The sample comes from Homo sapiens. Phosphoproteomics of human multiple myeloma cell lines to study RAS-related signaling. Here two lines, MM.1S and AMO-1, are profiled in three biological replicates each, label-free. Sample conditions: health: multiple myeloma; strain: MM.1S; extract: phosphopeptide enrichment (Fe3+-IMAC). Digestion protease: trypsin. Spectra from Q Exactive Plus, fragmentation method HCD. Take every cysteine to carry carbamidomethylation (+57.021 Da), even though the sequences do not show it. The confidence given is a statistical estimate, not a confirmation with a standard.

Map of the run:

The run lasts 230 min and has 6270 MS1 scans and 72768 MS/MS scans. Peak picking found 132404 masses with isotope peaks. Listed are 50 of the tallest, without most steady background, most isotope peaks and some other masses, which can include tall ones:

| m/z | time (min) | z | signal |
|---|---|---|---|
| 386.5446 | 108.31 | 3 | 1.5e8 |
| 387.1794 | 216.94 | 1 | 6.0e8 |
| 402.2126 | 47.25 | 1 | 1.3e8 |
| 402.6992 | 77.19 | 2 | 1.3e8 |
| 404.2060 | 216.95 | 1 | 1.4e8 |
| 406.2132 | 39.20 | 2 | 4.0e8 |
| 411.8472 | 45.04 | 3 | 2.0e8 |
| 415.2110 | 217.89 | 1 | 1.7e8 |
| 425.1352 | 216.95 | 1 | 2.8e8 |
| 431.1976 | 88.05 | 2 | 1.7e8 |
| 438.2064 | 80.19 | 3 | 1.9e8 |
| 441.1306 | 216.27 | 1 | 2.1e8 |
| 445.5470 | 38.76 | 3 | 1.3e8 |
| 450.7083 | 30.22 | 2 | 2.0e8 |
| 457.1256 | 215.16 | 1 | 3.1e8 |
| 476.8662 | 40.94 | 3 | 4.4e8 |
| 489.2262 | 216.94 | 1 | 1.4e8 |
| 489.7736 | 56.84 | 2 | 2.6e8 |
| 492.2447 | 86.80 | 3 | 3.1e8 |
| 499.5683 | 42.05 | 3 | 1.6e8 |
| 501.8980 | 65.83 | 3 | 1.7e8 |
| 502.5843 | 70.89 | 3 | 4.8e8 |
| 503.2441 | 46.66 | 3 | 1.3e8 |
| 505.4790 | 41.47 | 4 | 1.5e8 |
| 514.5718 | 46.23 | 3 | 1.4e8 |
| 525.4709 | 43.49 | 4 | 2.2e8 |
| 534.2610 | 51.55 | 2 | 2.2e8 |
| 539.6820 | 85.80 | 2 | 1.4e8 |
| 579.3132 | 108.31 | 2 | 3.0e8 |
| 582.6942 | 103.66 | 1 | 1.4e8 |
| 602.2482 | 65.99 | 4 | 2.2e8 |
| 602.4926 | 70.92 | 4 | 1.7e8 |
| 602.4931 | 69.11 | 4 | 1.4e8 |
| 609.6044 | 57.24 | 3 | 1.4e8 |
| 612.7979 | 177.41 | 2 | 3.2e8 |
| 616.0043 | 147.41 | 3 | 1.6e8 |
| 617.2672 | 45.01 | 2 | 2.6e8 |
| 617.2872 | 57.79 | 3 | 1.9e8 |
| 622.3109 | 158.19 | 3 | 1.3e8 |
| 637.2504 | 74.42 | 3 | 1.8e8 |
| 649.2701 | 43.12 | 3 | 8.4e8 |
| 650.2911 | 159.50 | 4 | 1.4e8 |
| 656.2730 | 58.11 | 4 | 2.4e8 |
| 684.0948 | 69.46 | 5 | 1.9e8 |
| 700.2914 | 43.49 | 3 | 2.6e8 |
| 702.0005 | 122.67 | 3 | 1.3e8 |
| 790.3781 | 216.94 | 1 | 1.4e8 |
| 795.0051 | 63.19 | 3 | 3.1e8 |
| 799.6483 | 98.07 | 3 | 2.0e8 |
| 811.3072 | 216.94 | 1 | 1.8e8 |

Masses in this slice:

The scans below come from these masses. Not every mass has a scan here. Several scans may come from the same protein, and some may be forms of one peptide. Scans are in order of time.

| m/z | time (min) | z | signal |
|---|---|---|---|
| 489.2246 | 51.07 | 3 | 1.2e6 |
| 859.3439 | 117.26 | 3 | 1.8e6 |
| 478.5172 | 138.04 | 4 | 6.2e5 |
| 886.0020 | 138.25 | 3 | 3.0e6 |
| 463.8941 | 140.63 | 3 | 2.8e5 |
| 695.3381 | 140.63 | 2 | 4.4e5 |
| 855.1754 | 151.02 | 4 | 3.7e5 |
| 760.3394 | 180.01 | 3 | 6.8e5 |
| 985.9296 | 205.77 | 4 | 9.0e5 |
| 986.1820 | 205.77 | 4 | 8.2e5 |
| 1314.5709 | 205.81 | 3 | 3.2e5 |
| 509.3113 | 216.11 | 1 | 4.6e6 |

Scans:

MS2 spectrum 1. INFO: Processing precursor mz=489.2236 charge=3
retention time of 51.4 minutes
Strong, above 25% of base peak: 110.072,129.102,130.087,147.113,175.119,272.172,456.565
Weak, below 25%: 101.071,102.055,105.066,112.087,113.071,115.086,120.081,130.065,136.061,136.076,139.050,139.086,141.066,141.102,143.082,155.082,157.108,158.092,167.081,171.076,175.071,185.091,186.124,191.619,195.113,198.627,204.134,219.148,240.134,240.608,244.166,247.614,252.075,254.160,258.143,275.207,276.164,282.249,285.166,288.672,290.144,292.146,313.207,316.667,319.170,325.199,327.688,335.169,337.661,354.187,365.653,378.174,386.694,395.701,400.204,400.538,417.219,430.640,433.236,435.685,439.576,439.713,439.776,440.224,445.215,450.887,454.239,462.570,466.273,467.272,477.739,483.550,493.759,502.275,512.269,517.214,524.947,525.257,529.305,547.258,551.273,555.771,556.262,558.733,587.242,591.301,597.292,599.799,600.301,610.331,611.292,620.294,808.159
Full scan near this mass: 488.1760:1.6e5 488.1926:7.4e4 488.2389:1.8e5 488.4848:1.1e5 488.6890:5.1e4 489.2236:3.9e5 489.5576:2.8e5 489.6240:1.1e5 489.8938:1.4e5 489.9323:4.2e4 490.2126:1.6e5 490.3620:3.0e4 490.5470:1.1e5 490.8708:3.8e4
Top hit: RRS[Phospho]FQDYTGQK (prob. 99%)
From: Zinc finger CCHC domain-containing protein 17 (ZCCHC17, Q9NP64)
Ion assignments: 101.07 = immonium Q, 112.09 = immonium R-NH3, 120.08 = immonium F, 129.10 = y1-H2O, 130.09 = y1-NH3, 136.08 = immonium Y, 147.11 = y1, 157.11 = b2 2+, 191.62 = b3-H3PO4 2+, 240.61 = b3 2+, 258.14 = y2-NH3, 290.14 = y5-NH3 2+, 313.21 = b2, 378.17 = b5 2+, 386.69 = b6-H3PO4 2+, 433.24 = y4, 435.69 = b6 2+, 456.57 = precursor-H3PO4 3+, 483.55 = precursor-NH3 3+, 517.21 = b7 2+, 529.31 = b4-H3PO4, 547.26 = b9-H3PO4 2+, 558.73 = b8-H2O 2+, 587.24 = b9-H2O 2+, 611.29 = b10-H3PO4 2+

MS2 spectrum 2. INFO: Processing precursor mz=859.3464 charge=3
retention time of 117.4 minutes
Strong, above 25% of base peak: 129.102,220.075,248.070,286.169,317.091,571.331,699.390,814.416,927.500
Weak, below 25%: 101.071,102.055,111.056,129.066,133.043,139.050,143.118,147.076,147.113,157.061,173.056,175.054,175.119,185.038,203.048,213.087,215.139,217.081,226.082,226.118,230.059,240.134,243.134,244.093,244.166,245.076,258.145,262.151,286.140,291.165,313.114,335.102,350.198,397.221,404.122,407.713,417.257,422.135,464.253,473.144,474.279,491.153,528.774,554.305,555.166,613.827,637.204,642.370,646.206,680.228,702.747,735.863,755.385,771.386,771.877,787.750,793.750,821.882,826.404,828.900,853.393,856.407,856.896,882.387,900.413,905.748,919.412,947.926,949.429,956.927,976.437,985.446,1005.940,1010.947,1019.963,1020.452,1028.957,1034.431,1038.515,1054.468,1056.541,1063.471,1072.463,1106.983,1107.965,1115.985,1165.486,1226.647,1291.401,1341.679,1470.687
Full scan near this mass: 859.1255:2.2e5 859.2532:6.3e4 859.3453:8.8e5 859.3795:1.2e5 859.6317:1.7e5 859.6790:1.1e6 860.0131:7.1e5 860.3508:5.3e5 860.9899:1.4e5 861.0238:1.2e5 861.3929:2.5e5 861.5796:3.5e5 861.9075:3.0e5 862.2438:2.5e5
Top hit: CSSSSGGGSS[Phospho]GDEDGLELDGAPGGGKR (prob. 70%); else CSSSSGGGS[Phospho]SGDEDGLELDGAPGGGKR (prob. 25%)
Localization is not certain.
From: Protein RCC2 (RCC2, Q9P258)
Ion assignments under the best match: 101.07 = internal GA-CO, 102.06 = immonium E, 129.07 = internal GA, 133.04 = a1, 173.06 = internal GD, 175.12 = y1, 215.14 = internal LE-CO, 217.08 = internal DE-CO, 220.08 = a2, 226.12 = internal GAP, 230.06 = b2-H2O, 243.13 = internal LE, 244.09 = internal DGA, 245.08 = internal DE, 248.07 = b2, 286.14 = internal DGL, 286.17 = y6 2+, 317.09 = b3-H2O, 335.10 = b3, 350.20 = y8 2+, 397.22 = internal PGGGK, 404.12 = b4-H2O, 407.71 = y9 2+, 417.26 = y4, 422.14 = b4, 464.25 = y10 2+, 474.28 = y5, 491.15 = b5-H2O, 528.77 = y11 2+, 554.31 = y6-NH3, 571.33 = y6, 613.83 = y13 2+, 642.37 = y7, 680.23 = b8, 699.39 = y8, 735.86 = y15 2+, 814.42 = y9, 821.88 = y17 2+, 927.50 = y10, 956.93 = y21-H3PO4 2+, 985.45 = y22-H3PO4 2+, 1028.96 = y23-H3PO4 2+, 1034.43 = y22 2+, 1056.54 = y11, 1115.99 = y25-H3PO4 2+, 1226.65 = y13, 1341.68 = y14

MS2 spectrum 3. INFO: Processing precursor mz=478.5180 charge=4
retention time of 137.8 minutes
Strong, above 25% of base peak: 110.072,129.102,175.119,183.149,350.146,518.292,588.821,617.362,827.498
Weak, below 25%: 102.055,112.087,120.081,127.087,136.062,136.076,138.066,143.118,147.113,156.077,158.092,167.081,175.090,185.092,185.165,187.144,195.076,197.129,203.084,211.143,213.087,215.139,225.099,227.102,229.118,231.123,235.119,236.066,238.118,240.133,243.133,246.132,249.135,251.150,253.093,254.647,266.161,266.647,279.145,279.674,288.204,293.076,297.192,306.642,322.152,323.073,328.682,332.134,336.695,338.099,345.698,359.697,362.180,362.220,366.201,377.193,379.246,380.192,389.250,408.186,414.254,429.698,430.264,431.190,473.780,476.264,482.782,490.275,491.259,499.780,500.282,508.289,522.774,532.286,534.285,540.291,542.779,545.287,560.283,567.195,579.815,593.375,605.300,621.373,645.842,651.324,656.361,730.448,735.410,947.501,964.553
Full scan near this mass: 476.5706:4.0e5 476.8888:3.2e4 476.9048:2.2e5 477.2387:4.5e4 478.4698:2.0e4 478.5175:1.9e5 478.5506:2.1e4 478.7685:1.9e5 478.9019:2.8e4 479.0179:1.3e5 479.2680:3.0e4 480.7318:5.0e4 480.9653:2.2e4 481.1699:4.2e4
Top hit: KHLEINPDHPIVETLR (prob. 99%)
From: Heat shock protein HSP 90-beta (HSP90AB1, P08238)
Ion assignments: 102.06 = immonium E, 110.07 = immonium H, 112.09 = immonium R-NH3, 127.09 = b3 3+, 158.09 = y1-NH3, 175.12 = y1, 183.15 = internal PI-CO, 185.09 = internal PD-CO, 187.14 = internal TL-CO, 197.13 = internal TL-H2O, 211.14 = internal PI, 213.09 = internal PD, 215.14 = internal TL, 225.10 = internal DH-CO, 229.12 = internal VE, 235.12 = internal HP, 243.13 = internal LE, 246.13 = b4-NH3 2+, 249.14 = b2-NH3, 251.15 = internal HL, 253.09 = internal DH, 254.65 = b4 2+, 266.16 = b2, 288.20 = y2, 350.15 = internal PDH, 359.70 = b6-NH3 2+, 362.18 = internal HLE-H2O, 362.22 = b3-NH3, 379.25 = b3, 380.19 = internal HLE, 389.25 = y3, 414.25 = y7 2+, 473.78 = y8-H2O 2+, 482.78 = y8 2+, 490.28 = b4-H2O, 491.26 = b4-NH3, 500.28 = y4-H2O, 508.29 = b4, 518.29 = y4, 540.29 = y9 2+, 542.78 = b9 2+, 560.28 = internal PDHPI, 579.82 = y10-H2O 2+, 588.82 = y10 2+, 593.38 = a5, 617.36 = y5, 621.37 = b5, 645.84 = y11 2+, 730.45 = y6, 735.41 = b6, 827.50 = y7, 947.50 = b8, 964.55 = y8

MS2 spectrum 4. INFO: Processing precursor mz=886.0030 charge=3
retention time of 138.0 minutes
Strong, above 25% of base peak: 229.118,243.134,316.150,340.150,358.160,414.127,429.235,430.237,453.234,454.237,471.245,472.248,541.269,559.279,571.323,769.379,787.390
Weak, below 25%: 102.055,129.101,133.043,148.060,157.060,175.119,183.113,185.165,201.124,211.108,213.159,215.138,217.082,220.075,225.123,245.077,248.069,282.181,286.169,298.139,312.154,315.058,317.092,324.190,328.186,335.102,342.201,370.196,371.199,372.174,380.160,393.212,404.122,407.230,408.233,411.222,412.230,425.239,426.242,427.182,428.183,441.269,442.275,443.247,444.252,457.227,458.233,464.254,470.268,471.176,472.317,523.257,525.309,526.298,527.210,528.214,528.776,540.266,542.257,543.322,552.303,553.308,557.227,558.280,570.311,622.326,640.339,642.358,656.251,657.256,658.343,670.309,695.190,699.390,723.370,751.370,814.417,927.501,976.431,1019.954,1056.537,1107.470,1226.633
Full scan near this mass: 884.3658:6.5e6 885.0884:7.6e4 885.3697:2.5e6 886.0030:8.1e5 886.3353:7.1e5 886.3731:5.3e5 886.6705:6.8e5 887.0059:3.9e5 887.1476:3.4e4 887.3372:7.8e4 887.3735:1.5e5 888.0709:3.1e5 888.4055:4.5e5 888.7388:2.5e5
Top hit: CSSS[Phospho]SGGGS[Phospho]SGDEDGLELDGAPGGGKR (prob. 20%); else CSSSS[Phospho]GGGS[Phospho]SGDEDGLELDGAPGGGKR (prob. 20%); else CSSS[Phospho]SGGGSS[Phospho]GDEDGLELDGAPGGGKR (prob. 15%); else CSSS[Phospho]S[Phospho]GGGSSGDEDGLELDGAPGGGKR (prob. 15%)
Localization is not certain.
From: Protein RCC2 (RCC2, Q9P258), if the peptide is right
Ion assignments under the best match: 102.06 = immonium E, 133.04 = a1, 175.12 = y1, 220.08 = a2, 248.07 = b2, 286.17 = y6 2+, 317.09 = b3-H2O, 335.10 = b3, 404.12 = b4-H3PO4, 464.25 = y10 2+, 528.78 = y11 2+, 699.39 = y8, 814.42 = y9, 927.50 = y10, 1056.54 = y11

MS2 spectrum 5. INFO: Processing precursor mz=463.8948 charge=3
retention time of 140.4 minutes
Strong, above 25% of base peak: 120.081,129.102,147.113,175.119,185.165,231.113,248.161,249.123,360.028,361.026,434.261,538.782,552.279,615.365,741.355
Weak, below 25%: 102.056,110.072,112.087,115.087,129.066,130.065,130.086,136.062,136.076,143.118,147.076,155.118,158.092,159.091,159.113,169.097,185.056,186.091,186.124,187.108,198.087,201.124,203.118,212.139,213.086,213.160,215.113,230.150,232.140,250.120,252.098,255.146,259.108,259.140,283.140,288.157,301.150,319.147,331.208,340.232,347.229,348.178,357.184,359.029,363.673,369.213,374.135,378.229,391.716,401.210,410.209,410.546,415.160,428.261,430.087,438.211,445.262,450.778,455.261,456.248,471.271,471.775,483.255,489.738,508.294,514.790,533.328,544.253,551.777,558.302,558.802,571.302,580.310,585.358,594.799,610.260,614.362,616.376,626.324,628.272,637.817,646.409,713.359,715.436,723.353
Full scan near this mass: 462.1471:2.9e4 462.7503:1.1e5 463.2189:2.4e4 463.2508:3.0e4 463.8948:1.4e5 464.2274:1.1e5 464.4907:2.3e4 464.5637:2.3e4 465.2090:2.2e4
Top hit: EFDGKS[Phospho]LVSVTK (prob. 99%)
From: Heat shock protein HSP 90-beta (HSP90AB1, P08238) (or a close relative)
Ion assignments: 102.06 = a1, 120.08 = immonium F, 129.10 = y1-H2O, 130.09 = y1-NH3, 147.11 = y1, 230.15 = y2-H2O, 248.16 = y2, 249.12 = a2, 259.11 = b2-H2O, 288.16 = internal SVT, 301.15 = internal DGK, 347.23 = y3, 374.14 = b3-H2O, 434.26 = y4, 450.78 = y9-H3PO4 2+, 508.29 = y10-H3PO4 2+, 533.33 = y5, 646.41 = y6, 715.44 = y7-H3PO4

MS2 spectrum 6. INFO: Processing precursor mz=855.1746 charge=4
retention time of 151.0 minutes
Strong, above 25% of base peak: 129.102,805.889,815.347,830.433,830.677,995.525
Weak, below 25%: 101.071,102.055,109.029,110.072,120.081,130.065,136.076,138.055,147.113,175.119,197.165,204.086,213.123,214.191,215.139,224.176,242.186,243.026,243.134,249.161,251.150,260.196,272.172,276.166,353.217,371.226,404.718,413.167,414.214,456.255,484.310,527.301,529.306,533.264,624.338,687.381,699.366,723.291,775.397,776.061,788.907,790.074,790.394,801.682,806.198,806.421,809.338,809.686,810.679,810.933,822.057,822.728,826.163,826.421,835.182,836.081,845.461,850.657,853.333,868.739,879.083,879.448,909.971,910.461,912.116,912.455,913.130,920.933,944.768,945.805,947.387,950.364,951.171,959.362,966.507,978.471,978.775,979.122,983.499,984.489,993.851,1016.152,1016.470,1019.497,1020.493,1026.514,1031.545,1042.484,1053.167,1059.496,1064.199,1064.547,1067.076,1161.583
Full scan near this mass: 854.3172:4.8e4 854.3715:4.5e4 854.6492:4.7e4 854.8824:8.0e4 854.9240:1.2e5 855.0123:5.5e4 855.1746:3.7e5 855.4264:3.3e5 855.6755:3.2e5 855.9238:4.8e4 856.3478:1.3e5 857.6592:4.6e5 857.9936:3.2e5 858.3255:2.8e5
Top hit: KIEITVEPSQRPGTAINRS[Phospho]PS[Phospho]PISNQPSPR selected as M+1 (prob. 45%); else KIEIT[Phospho]VEPSQRPGTAINRSPS[Phospho]PISNQPSPR selected as M+1 (prob. 15%); else KIEITVEPSQRPGT[Phospho]AINRSPS[Phospho]PISNQPSPR selected as M+1 (prob. 10%); else KIEITVEPS[Phospho]QRPGTAINRSPS[Phospho]PISNQPSPR selected as M+1 (prob. 5%)
Localization is not certain.
From: TGF-beta-activated kinase 1 and MAP3K7-binding protein 3 (TAB3, Q8N5C8), if the peptide is right
Ion assignments under the best match: 101.07 = immonium Q, 102.06 = immonium E, 175.12 = y1, 214.19 = a2, 224.18 = b2-H2O, 242.19 = b2, 272.17 = y2, 353.22 = b3-H2O, 371.23 = b3, 456.26 = y4, 484.31 = b4, 830.43 = precursor-H3PO4 4+, 830.68 = precursor-H3PO4 4+ M+1, 850.66 = precursor-NH3 4+, 868.74 = y23 3+, 944.77 = y25 3+, 978.47 = y26 3+, 995.53 = y9, 1016.15 = y27 3+, 1019.50 = y19-H3PO4 2+, 1064.55 = y10-H3PO4, 1161.58 = y11-H3PO4

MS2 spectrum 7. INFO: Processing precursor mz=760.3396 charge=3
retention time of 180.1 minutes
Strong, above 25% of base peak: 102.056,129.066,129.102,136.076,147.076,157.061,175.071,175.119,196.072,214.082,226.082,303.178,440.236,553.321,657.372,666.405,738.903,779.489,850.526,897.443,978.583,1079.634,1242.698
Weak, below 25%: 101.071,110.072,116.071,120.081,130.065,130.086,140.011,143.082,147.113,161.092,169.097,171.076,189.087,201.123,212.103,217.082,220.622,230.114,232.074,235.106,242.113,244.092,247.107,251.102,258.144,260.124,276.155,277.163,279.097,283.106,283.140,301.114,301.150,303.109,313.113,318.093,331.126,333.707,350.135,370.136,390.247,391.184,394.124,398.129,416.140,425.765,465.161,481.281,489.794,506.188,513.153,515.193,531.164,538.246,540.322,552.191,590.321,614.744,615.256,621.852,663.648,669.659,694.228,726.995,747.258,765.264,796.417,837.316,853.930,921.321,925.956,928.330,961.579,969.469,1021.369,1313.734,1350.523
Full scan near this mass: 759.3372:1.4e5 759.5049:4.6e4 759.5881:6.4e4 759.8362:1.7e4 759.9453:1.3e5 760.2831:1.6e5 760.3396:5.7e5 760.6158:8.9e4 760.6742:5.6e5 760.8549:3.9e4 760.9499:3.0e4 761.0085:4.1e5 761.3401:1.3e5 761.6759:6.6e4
Top hit: SSS[Phospho]SGSDDYAYTQALLLHQR (prob. 65%); else SS[Phospho]SSGSDDYAYTQALLLHQR (prob. 20%); else SSSS[Phospho]GSDDYAYTQALLLHQR (prob. 10%); else S[Phospho]SSSGSDDYAYTQALLLHQR (prob. 5%)
Localization is not certain.
From: TGF-beta-activated kinase 1 and MAP3K7-binding protein 3 (TAB3, Q8N5C8)
Ion assignments under the best match: 101.07 = immonium Q, 110.07 = immonium H, 136.08 = immonium Y, 147.08 = a2, 157.06 = b2-H2O, 175.07 = b2, 175.12 = y1, 212.10 = internal TQ-H2O, 220.62 = y3 2+, 230.11 = internal TQ, 235.11 = internal YA, 244.09 = b3-H3PO4, 251.10 = internal DY-CO, 277.16 = y4 2+, 279.10 = internal DY, 283.14 = internal TQA-H2O, 301.15 = internal TQA, 303.18 = y2, 318.09 = internal SDD, 331.13 = b4-H3PO4, 333.71 = y5 2+, 350.14 = internal DYA, 390.25 = y6 2+, 394.12 = internal DDY, 425.77 = y7 2+, 440.24 = y3, 465.16 = internal DDYA, 481.28 = y8-NH3 2+, 489.79 = y8 2+, 540.32 = y9 2+, 553.32 = y4, 621.85 = y10 2+, 657.37 = y11 2+, 666.41 = y5, 738.90 = y12 2+, 779.49 = y6, 796.42 = y13 2+, 850.53 = y7, 853.93 = y14 2+, 897.44 = y15 2+, 925.96 = y16 2+, 969.47 = y17 2+, 978.58 = y8, 1079.63 = y9, 1242.70 = y10, 1313.73 = y11

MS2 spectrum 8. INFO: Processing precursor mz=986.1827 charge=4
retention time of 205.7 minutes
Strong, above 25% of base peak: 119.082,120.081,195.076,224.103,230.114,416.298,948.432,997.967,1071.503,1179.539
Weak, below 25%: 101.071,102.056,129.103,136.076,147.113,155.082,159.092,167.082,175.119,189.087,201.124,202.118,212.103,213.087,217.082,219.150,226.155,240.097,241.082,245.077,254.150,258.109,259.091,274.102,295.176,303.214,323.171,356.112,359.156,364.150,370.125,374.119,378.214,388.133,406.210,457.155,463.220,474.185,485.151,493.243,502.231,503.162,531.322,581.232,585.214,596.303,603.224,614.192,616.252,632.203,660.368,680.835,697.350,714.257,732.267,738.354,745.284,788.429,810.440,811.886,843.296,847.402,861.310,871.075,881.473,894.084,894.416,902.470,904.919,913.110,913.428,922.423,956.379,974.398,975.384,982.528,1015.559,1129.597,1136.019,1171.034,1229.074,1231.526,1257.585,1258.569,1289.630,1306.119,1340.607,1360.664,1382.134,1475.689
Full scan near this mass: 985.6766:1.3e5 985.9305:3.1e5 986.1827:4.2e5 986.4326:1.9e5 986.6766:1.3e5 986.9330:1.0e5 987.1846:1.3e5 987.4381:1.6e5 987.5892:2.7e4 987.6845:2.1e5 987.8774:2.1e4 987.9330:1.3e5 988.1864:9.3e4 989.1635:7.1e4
Top hit: TQEDEEEISTS[Phospho]PGVSEFVSDAFDACNLNQEDLRK selected as M+2 (prob. 85%); else TQEDEEEIS[Phospho]TSPGVSEFVSDAFDACNLNQEDLRK selected as M+2 (prob. 10%); else TQEDEEEIST[Phospho]SPGVSEFVSDAFDACNLNQEDLRK selected as M+2 (prob. 5%)
Localization is not certain.
From: Synapse-associated protein 1 (SYAP1, Q96A49)
Ion assignments under the best match: 101.07 = immonium Q, 102.06 = immonium E, 120.08 = immonium F, 129.10 = y1-H2O, 147.11 = y1, 155.08 = internal PG, 189.09 = internal ST, 201.12 = internal IS, 202.12 = a2, 212.10 = b2-H2O, 213.09 = b2-NH3, 217.08 = internal SE, 230.11 = b2, 240.10 = internal QE-H2O, 241.08 = internal EE-H2O, 245.08 = internal ED, 254.15 = internal PGV, 258.11 = internal QE, 259.09 = internal EE, 274.10 = internal SDA, 303.21 = y2, 359.16 = b3, 364.15 = internal SEF, 370.13 = internal EEE-H2O, 374.12 = internal EDE, 388.13 = internal EEE, 416.30 = y3, 457.16 = b4-NH3, 463.22 = internal VSEF, 474.19 = b4, 503.16 = internal EDEE, 531.32 = y4, 585.21 = b5-H2O, 603.22 = b5, 660.37 = y5, 680.84 = y11 2+, 714.26 = b6-H2O, 732.27 = b6, 738.35 = y12 2+, 788.43 = y6, 811.89 = y13 2+, 843.30 = b7-H2O, 847.40 = y14 2+, 861.31 = b7, 871.08 = y23 3+, 902.47 = y7, 904.92 = y15 2+, 948.43 = y16 2+, 956.38 = b8-H2O, 974.40 = b8, 997.97 = y17 2+, 1015.56 = y8, 1071.50 = y18 2+, 1129.60 = y9, 1136.02 = y19 2+, 1171.03 = y20-NH3 2+, 1179.54 = y20 2+, 1229.07 = y21 2+, 1257.59 = y22 2+, 1289.63 = y10, 1306.12 = y23 2+, 1340.61 = y24-H3PO4 2+, 1360.66 = y11, 1475.69 = y12

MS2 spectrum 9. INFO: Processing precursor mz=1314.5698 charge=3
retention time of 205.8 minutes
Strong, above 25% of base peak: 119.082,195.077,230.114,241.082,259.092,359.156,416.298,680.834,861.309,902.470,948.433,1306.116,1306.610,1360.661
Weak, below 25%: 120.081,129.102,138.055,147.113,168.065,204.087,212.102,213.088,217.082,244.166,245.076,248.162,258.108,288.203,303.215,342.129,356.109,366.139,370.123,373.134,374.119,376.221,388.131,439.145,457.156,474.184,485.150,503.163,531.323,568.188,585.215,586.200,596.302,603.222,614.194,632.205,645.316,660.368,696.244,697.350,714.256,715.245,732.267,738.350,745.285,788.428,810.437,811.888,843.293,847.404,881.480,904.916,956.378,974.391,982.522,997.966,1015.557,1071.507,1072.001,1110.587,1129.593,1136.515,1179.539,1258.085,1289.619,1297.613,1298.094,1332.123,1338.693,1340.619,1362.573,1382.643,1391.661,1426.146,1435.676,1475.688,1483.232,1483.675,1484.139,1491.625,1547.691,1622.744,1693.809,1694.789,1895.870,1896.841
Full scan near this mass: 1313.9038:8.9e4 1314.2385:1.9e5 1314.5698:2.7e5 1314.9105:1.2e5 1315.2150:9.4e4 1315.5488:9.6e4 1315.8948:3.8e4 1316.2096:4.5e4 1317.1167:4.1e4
Top hit: TQEDEEEISTS[Phospho]PGVSEFVSDAFDACNLNQEDLRK selected as M+2 (prob. 95%)
From: Synapse-associated protein 1 (SYAP1, Q96A49)
Ion assignments: 120.08 = immonium F, 129.10 = y1-H2O, 147.11 = y1, 212.10 = b2-H2O, 213.09 = b2-NH3, 217.08 = internal SE, 230.11 = b2, 241.08 = internal EE-H2O, 245.08 = internal ED, 258.11 = internal QE, 259.09 = internal EE, 303.22 = y2, 342.13 = b3-NH3, 356.11 = internal EDE-H2O, 359.16 = b3, 373.13 = internal QED, 374.12 = internal EDE, 416.30 = y3, 457.16 = b4-NH3, 474.18 = b4, 503.16 = internal EDEE, 531.32 = y4, 585.22 = b5-H2O, 586.20 = b5-NH3, 603.22 = b5, 645.32 = y10 2+, 660.37 = y5, 680.83 = y11 2+, 714.26 = b6-H2O, 715.25 = b6-NH3, 732.27 = b6, 738.35 = y12 2+, 788.43 = y6, 811.89 = y13 2+, 843.29 = b7-H2O, 847.40 = y14 2+, 861.31 = b7, 902.47 = y7, 904.92 = y15 2+, 948.43 = y16 2+, 956.38 = b8-H2O, 974.39 = b8, 997.97 = y17 2+, 1015.56 = y8, 1071.51 = y18 2+, 1072.00 = y18 2+ M+1, 1129.59 = y9, 1179.54 = y20 2+, 1289.62 = y10, 1297.61 = y23-NH3 2+, 1306.12 = y23 2+, 1306.61 = y23 2+ M+1, 1340.62 = y24-H3PO4 2+, 1360.66 = y11, 1475.69 = y12, 1622.74 = y13, 1693.81 = y14, 1895.87 = y16

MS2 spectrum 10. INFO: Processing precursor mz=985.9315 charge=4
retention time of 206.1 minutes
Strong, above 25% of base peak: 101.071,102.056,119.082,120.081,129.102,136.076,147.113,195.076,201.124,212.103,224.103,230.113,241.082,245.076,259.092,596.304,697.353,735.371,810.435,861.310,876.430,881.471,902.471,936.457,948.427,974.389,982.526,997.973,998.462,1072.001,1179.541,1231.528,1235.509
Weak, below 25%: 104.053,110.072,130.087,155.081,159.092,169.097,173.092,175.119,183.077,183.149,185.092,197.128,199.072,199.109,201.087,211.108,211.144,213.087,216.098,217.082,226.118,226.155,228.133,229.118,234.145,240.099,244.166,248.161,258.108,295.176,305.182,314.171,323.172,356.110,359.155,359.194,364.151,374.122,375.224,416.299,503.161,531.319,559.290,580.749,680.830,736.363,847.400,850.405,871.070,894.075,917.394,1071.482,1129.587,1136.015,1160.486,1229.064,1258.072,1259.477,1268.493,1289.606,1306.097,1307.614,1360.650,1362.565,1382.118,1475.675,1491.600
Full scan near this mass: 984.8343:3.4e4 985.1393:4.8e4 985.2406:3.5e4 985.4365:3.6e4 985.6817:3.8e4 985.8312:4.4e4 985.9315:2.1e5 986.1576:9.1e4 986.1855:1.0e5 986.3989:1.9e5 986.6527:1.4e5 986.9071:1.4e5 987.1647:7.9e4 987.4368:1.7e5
Top hit: TQEDEEEISTS[Phospho]PGVSEFVSDAFDACNLNQEDLRK selected as M+1 (prob. 75%); else TQEDEEEIS[Phospho]TSPGVSEFVSDAFDACNLNQEDLRK selected as M+1 (prob. 15%); else TQEDEEEIST[Phospho]SPGVSEFVSDAFDACNLNQEDLRK selected as M+1 (prob. 5%)
Localization is not certain.
From: Synapse-associated protein 1 (SYAP1, Q96A49)
Ion assignments under the best match: 101.07 = immonium Q, 102.06 = immonium E, 120.08 = immonium F, 129.10 = y1-H2O, 130.09 = y1-NH3, 147.11 = y1, 212.10 = b2-H2O, 213.09 = b2-NH3, 230.11 = b2, 359.16 = b3, 364.15 = internal SEF, 416.30 = y3, 503.16 = internal EDEE, 531.32 = y4, 680.83 = y11 2+, 847.40 = y14 2+, 861.31 = b7, 871.07 = y23 3+, 902.47 = y7, 948.43 = y16 2+, 974.39 = b8, 997.97 = y17 2+, 1071.48 = y18 2+, 1129.59 = y9, 1136.02 = y19 2+, 1179.54 = y20 2+, 1229.06 = y21 2+, 1289.61 = y10, 1306.10 = y23 2+, 1360.65 = y11, 1475.68 = y12

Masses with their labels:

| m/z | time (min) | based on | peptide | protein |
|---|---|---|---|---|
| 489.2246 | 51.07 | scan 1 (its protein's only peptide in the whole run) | RRS[Phospho]FQDYTGQK | ZCCHC17 (rests on one peptide) |
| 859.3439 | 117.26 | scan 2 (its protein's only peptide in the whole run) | CSSSSGGGSS[Phospho]GDEDGLELDGAPGGGKR (site uncertain) | RCC2 (rests on one peptide) |
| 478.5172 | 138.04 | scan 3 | KHLEINPDHPIVETLR | HSP90AB1 |
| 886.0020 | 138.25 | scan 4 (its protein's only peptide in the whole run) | CSSS[Phospho]SGGGS[Phospho]SGDEDGLELDGAPGGGKR (only a guess) | RCC2, if the peptide is right (rests on one peptide) |
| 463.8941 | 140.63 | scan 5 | EFDGKS[Phospho]LVSVTK | HSP90AB1 (or a close relative) |
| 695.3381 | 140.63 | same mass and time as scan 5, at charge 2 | EFDGKS[Phospho]LVSVTK | HSP90AB1 (or a close relative) |
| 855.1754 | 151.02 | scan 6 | KIEITVEPSQRPGTAINRS[Phospho]PS[Phospho]PISNQPSPR selected as M+1 (only a guess) | TAB3, if the peptide is right |
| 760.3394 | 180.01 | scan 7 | SSS[Phospho]SGSDDYAYTQALLLHQR (site uncertain) | TAB3 |
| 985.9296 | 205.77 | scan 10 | TQEDEEEISTS[Phospho]PGVSEFVSDAFDACNLNQEDLRK selected as M+1 (site uncertain) | SYAP1 |
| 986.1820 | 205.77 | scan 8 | TQEDEEEISTS[Phospho]PGVSEFVSDAFDACNLNQEDLRK selected as M+2 (site uncertain) | SYAP1 |
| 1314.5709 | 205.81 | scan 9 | TQEDEEEISTS[Phospho]PGVSEFVSDAFDACNLNQEDLRK selected as M+2 | SYAP1 |
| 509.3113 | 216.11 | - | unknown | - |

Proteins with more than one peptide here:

- Scans 3 and 5: 2 peptides of Heat shock protein HSP 90-beta (HSP90AB1, P08238). These scans cover residues 527-538 and 624-639 of its 724 residues. 1 of the peptides could also come from a close relative.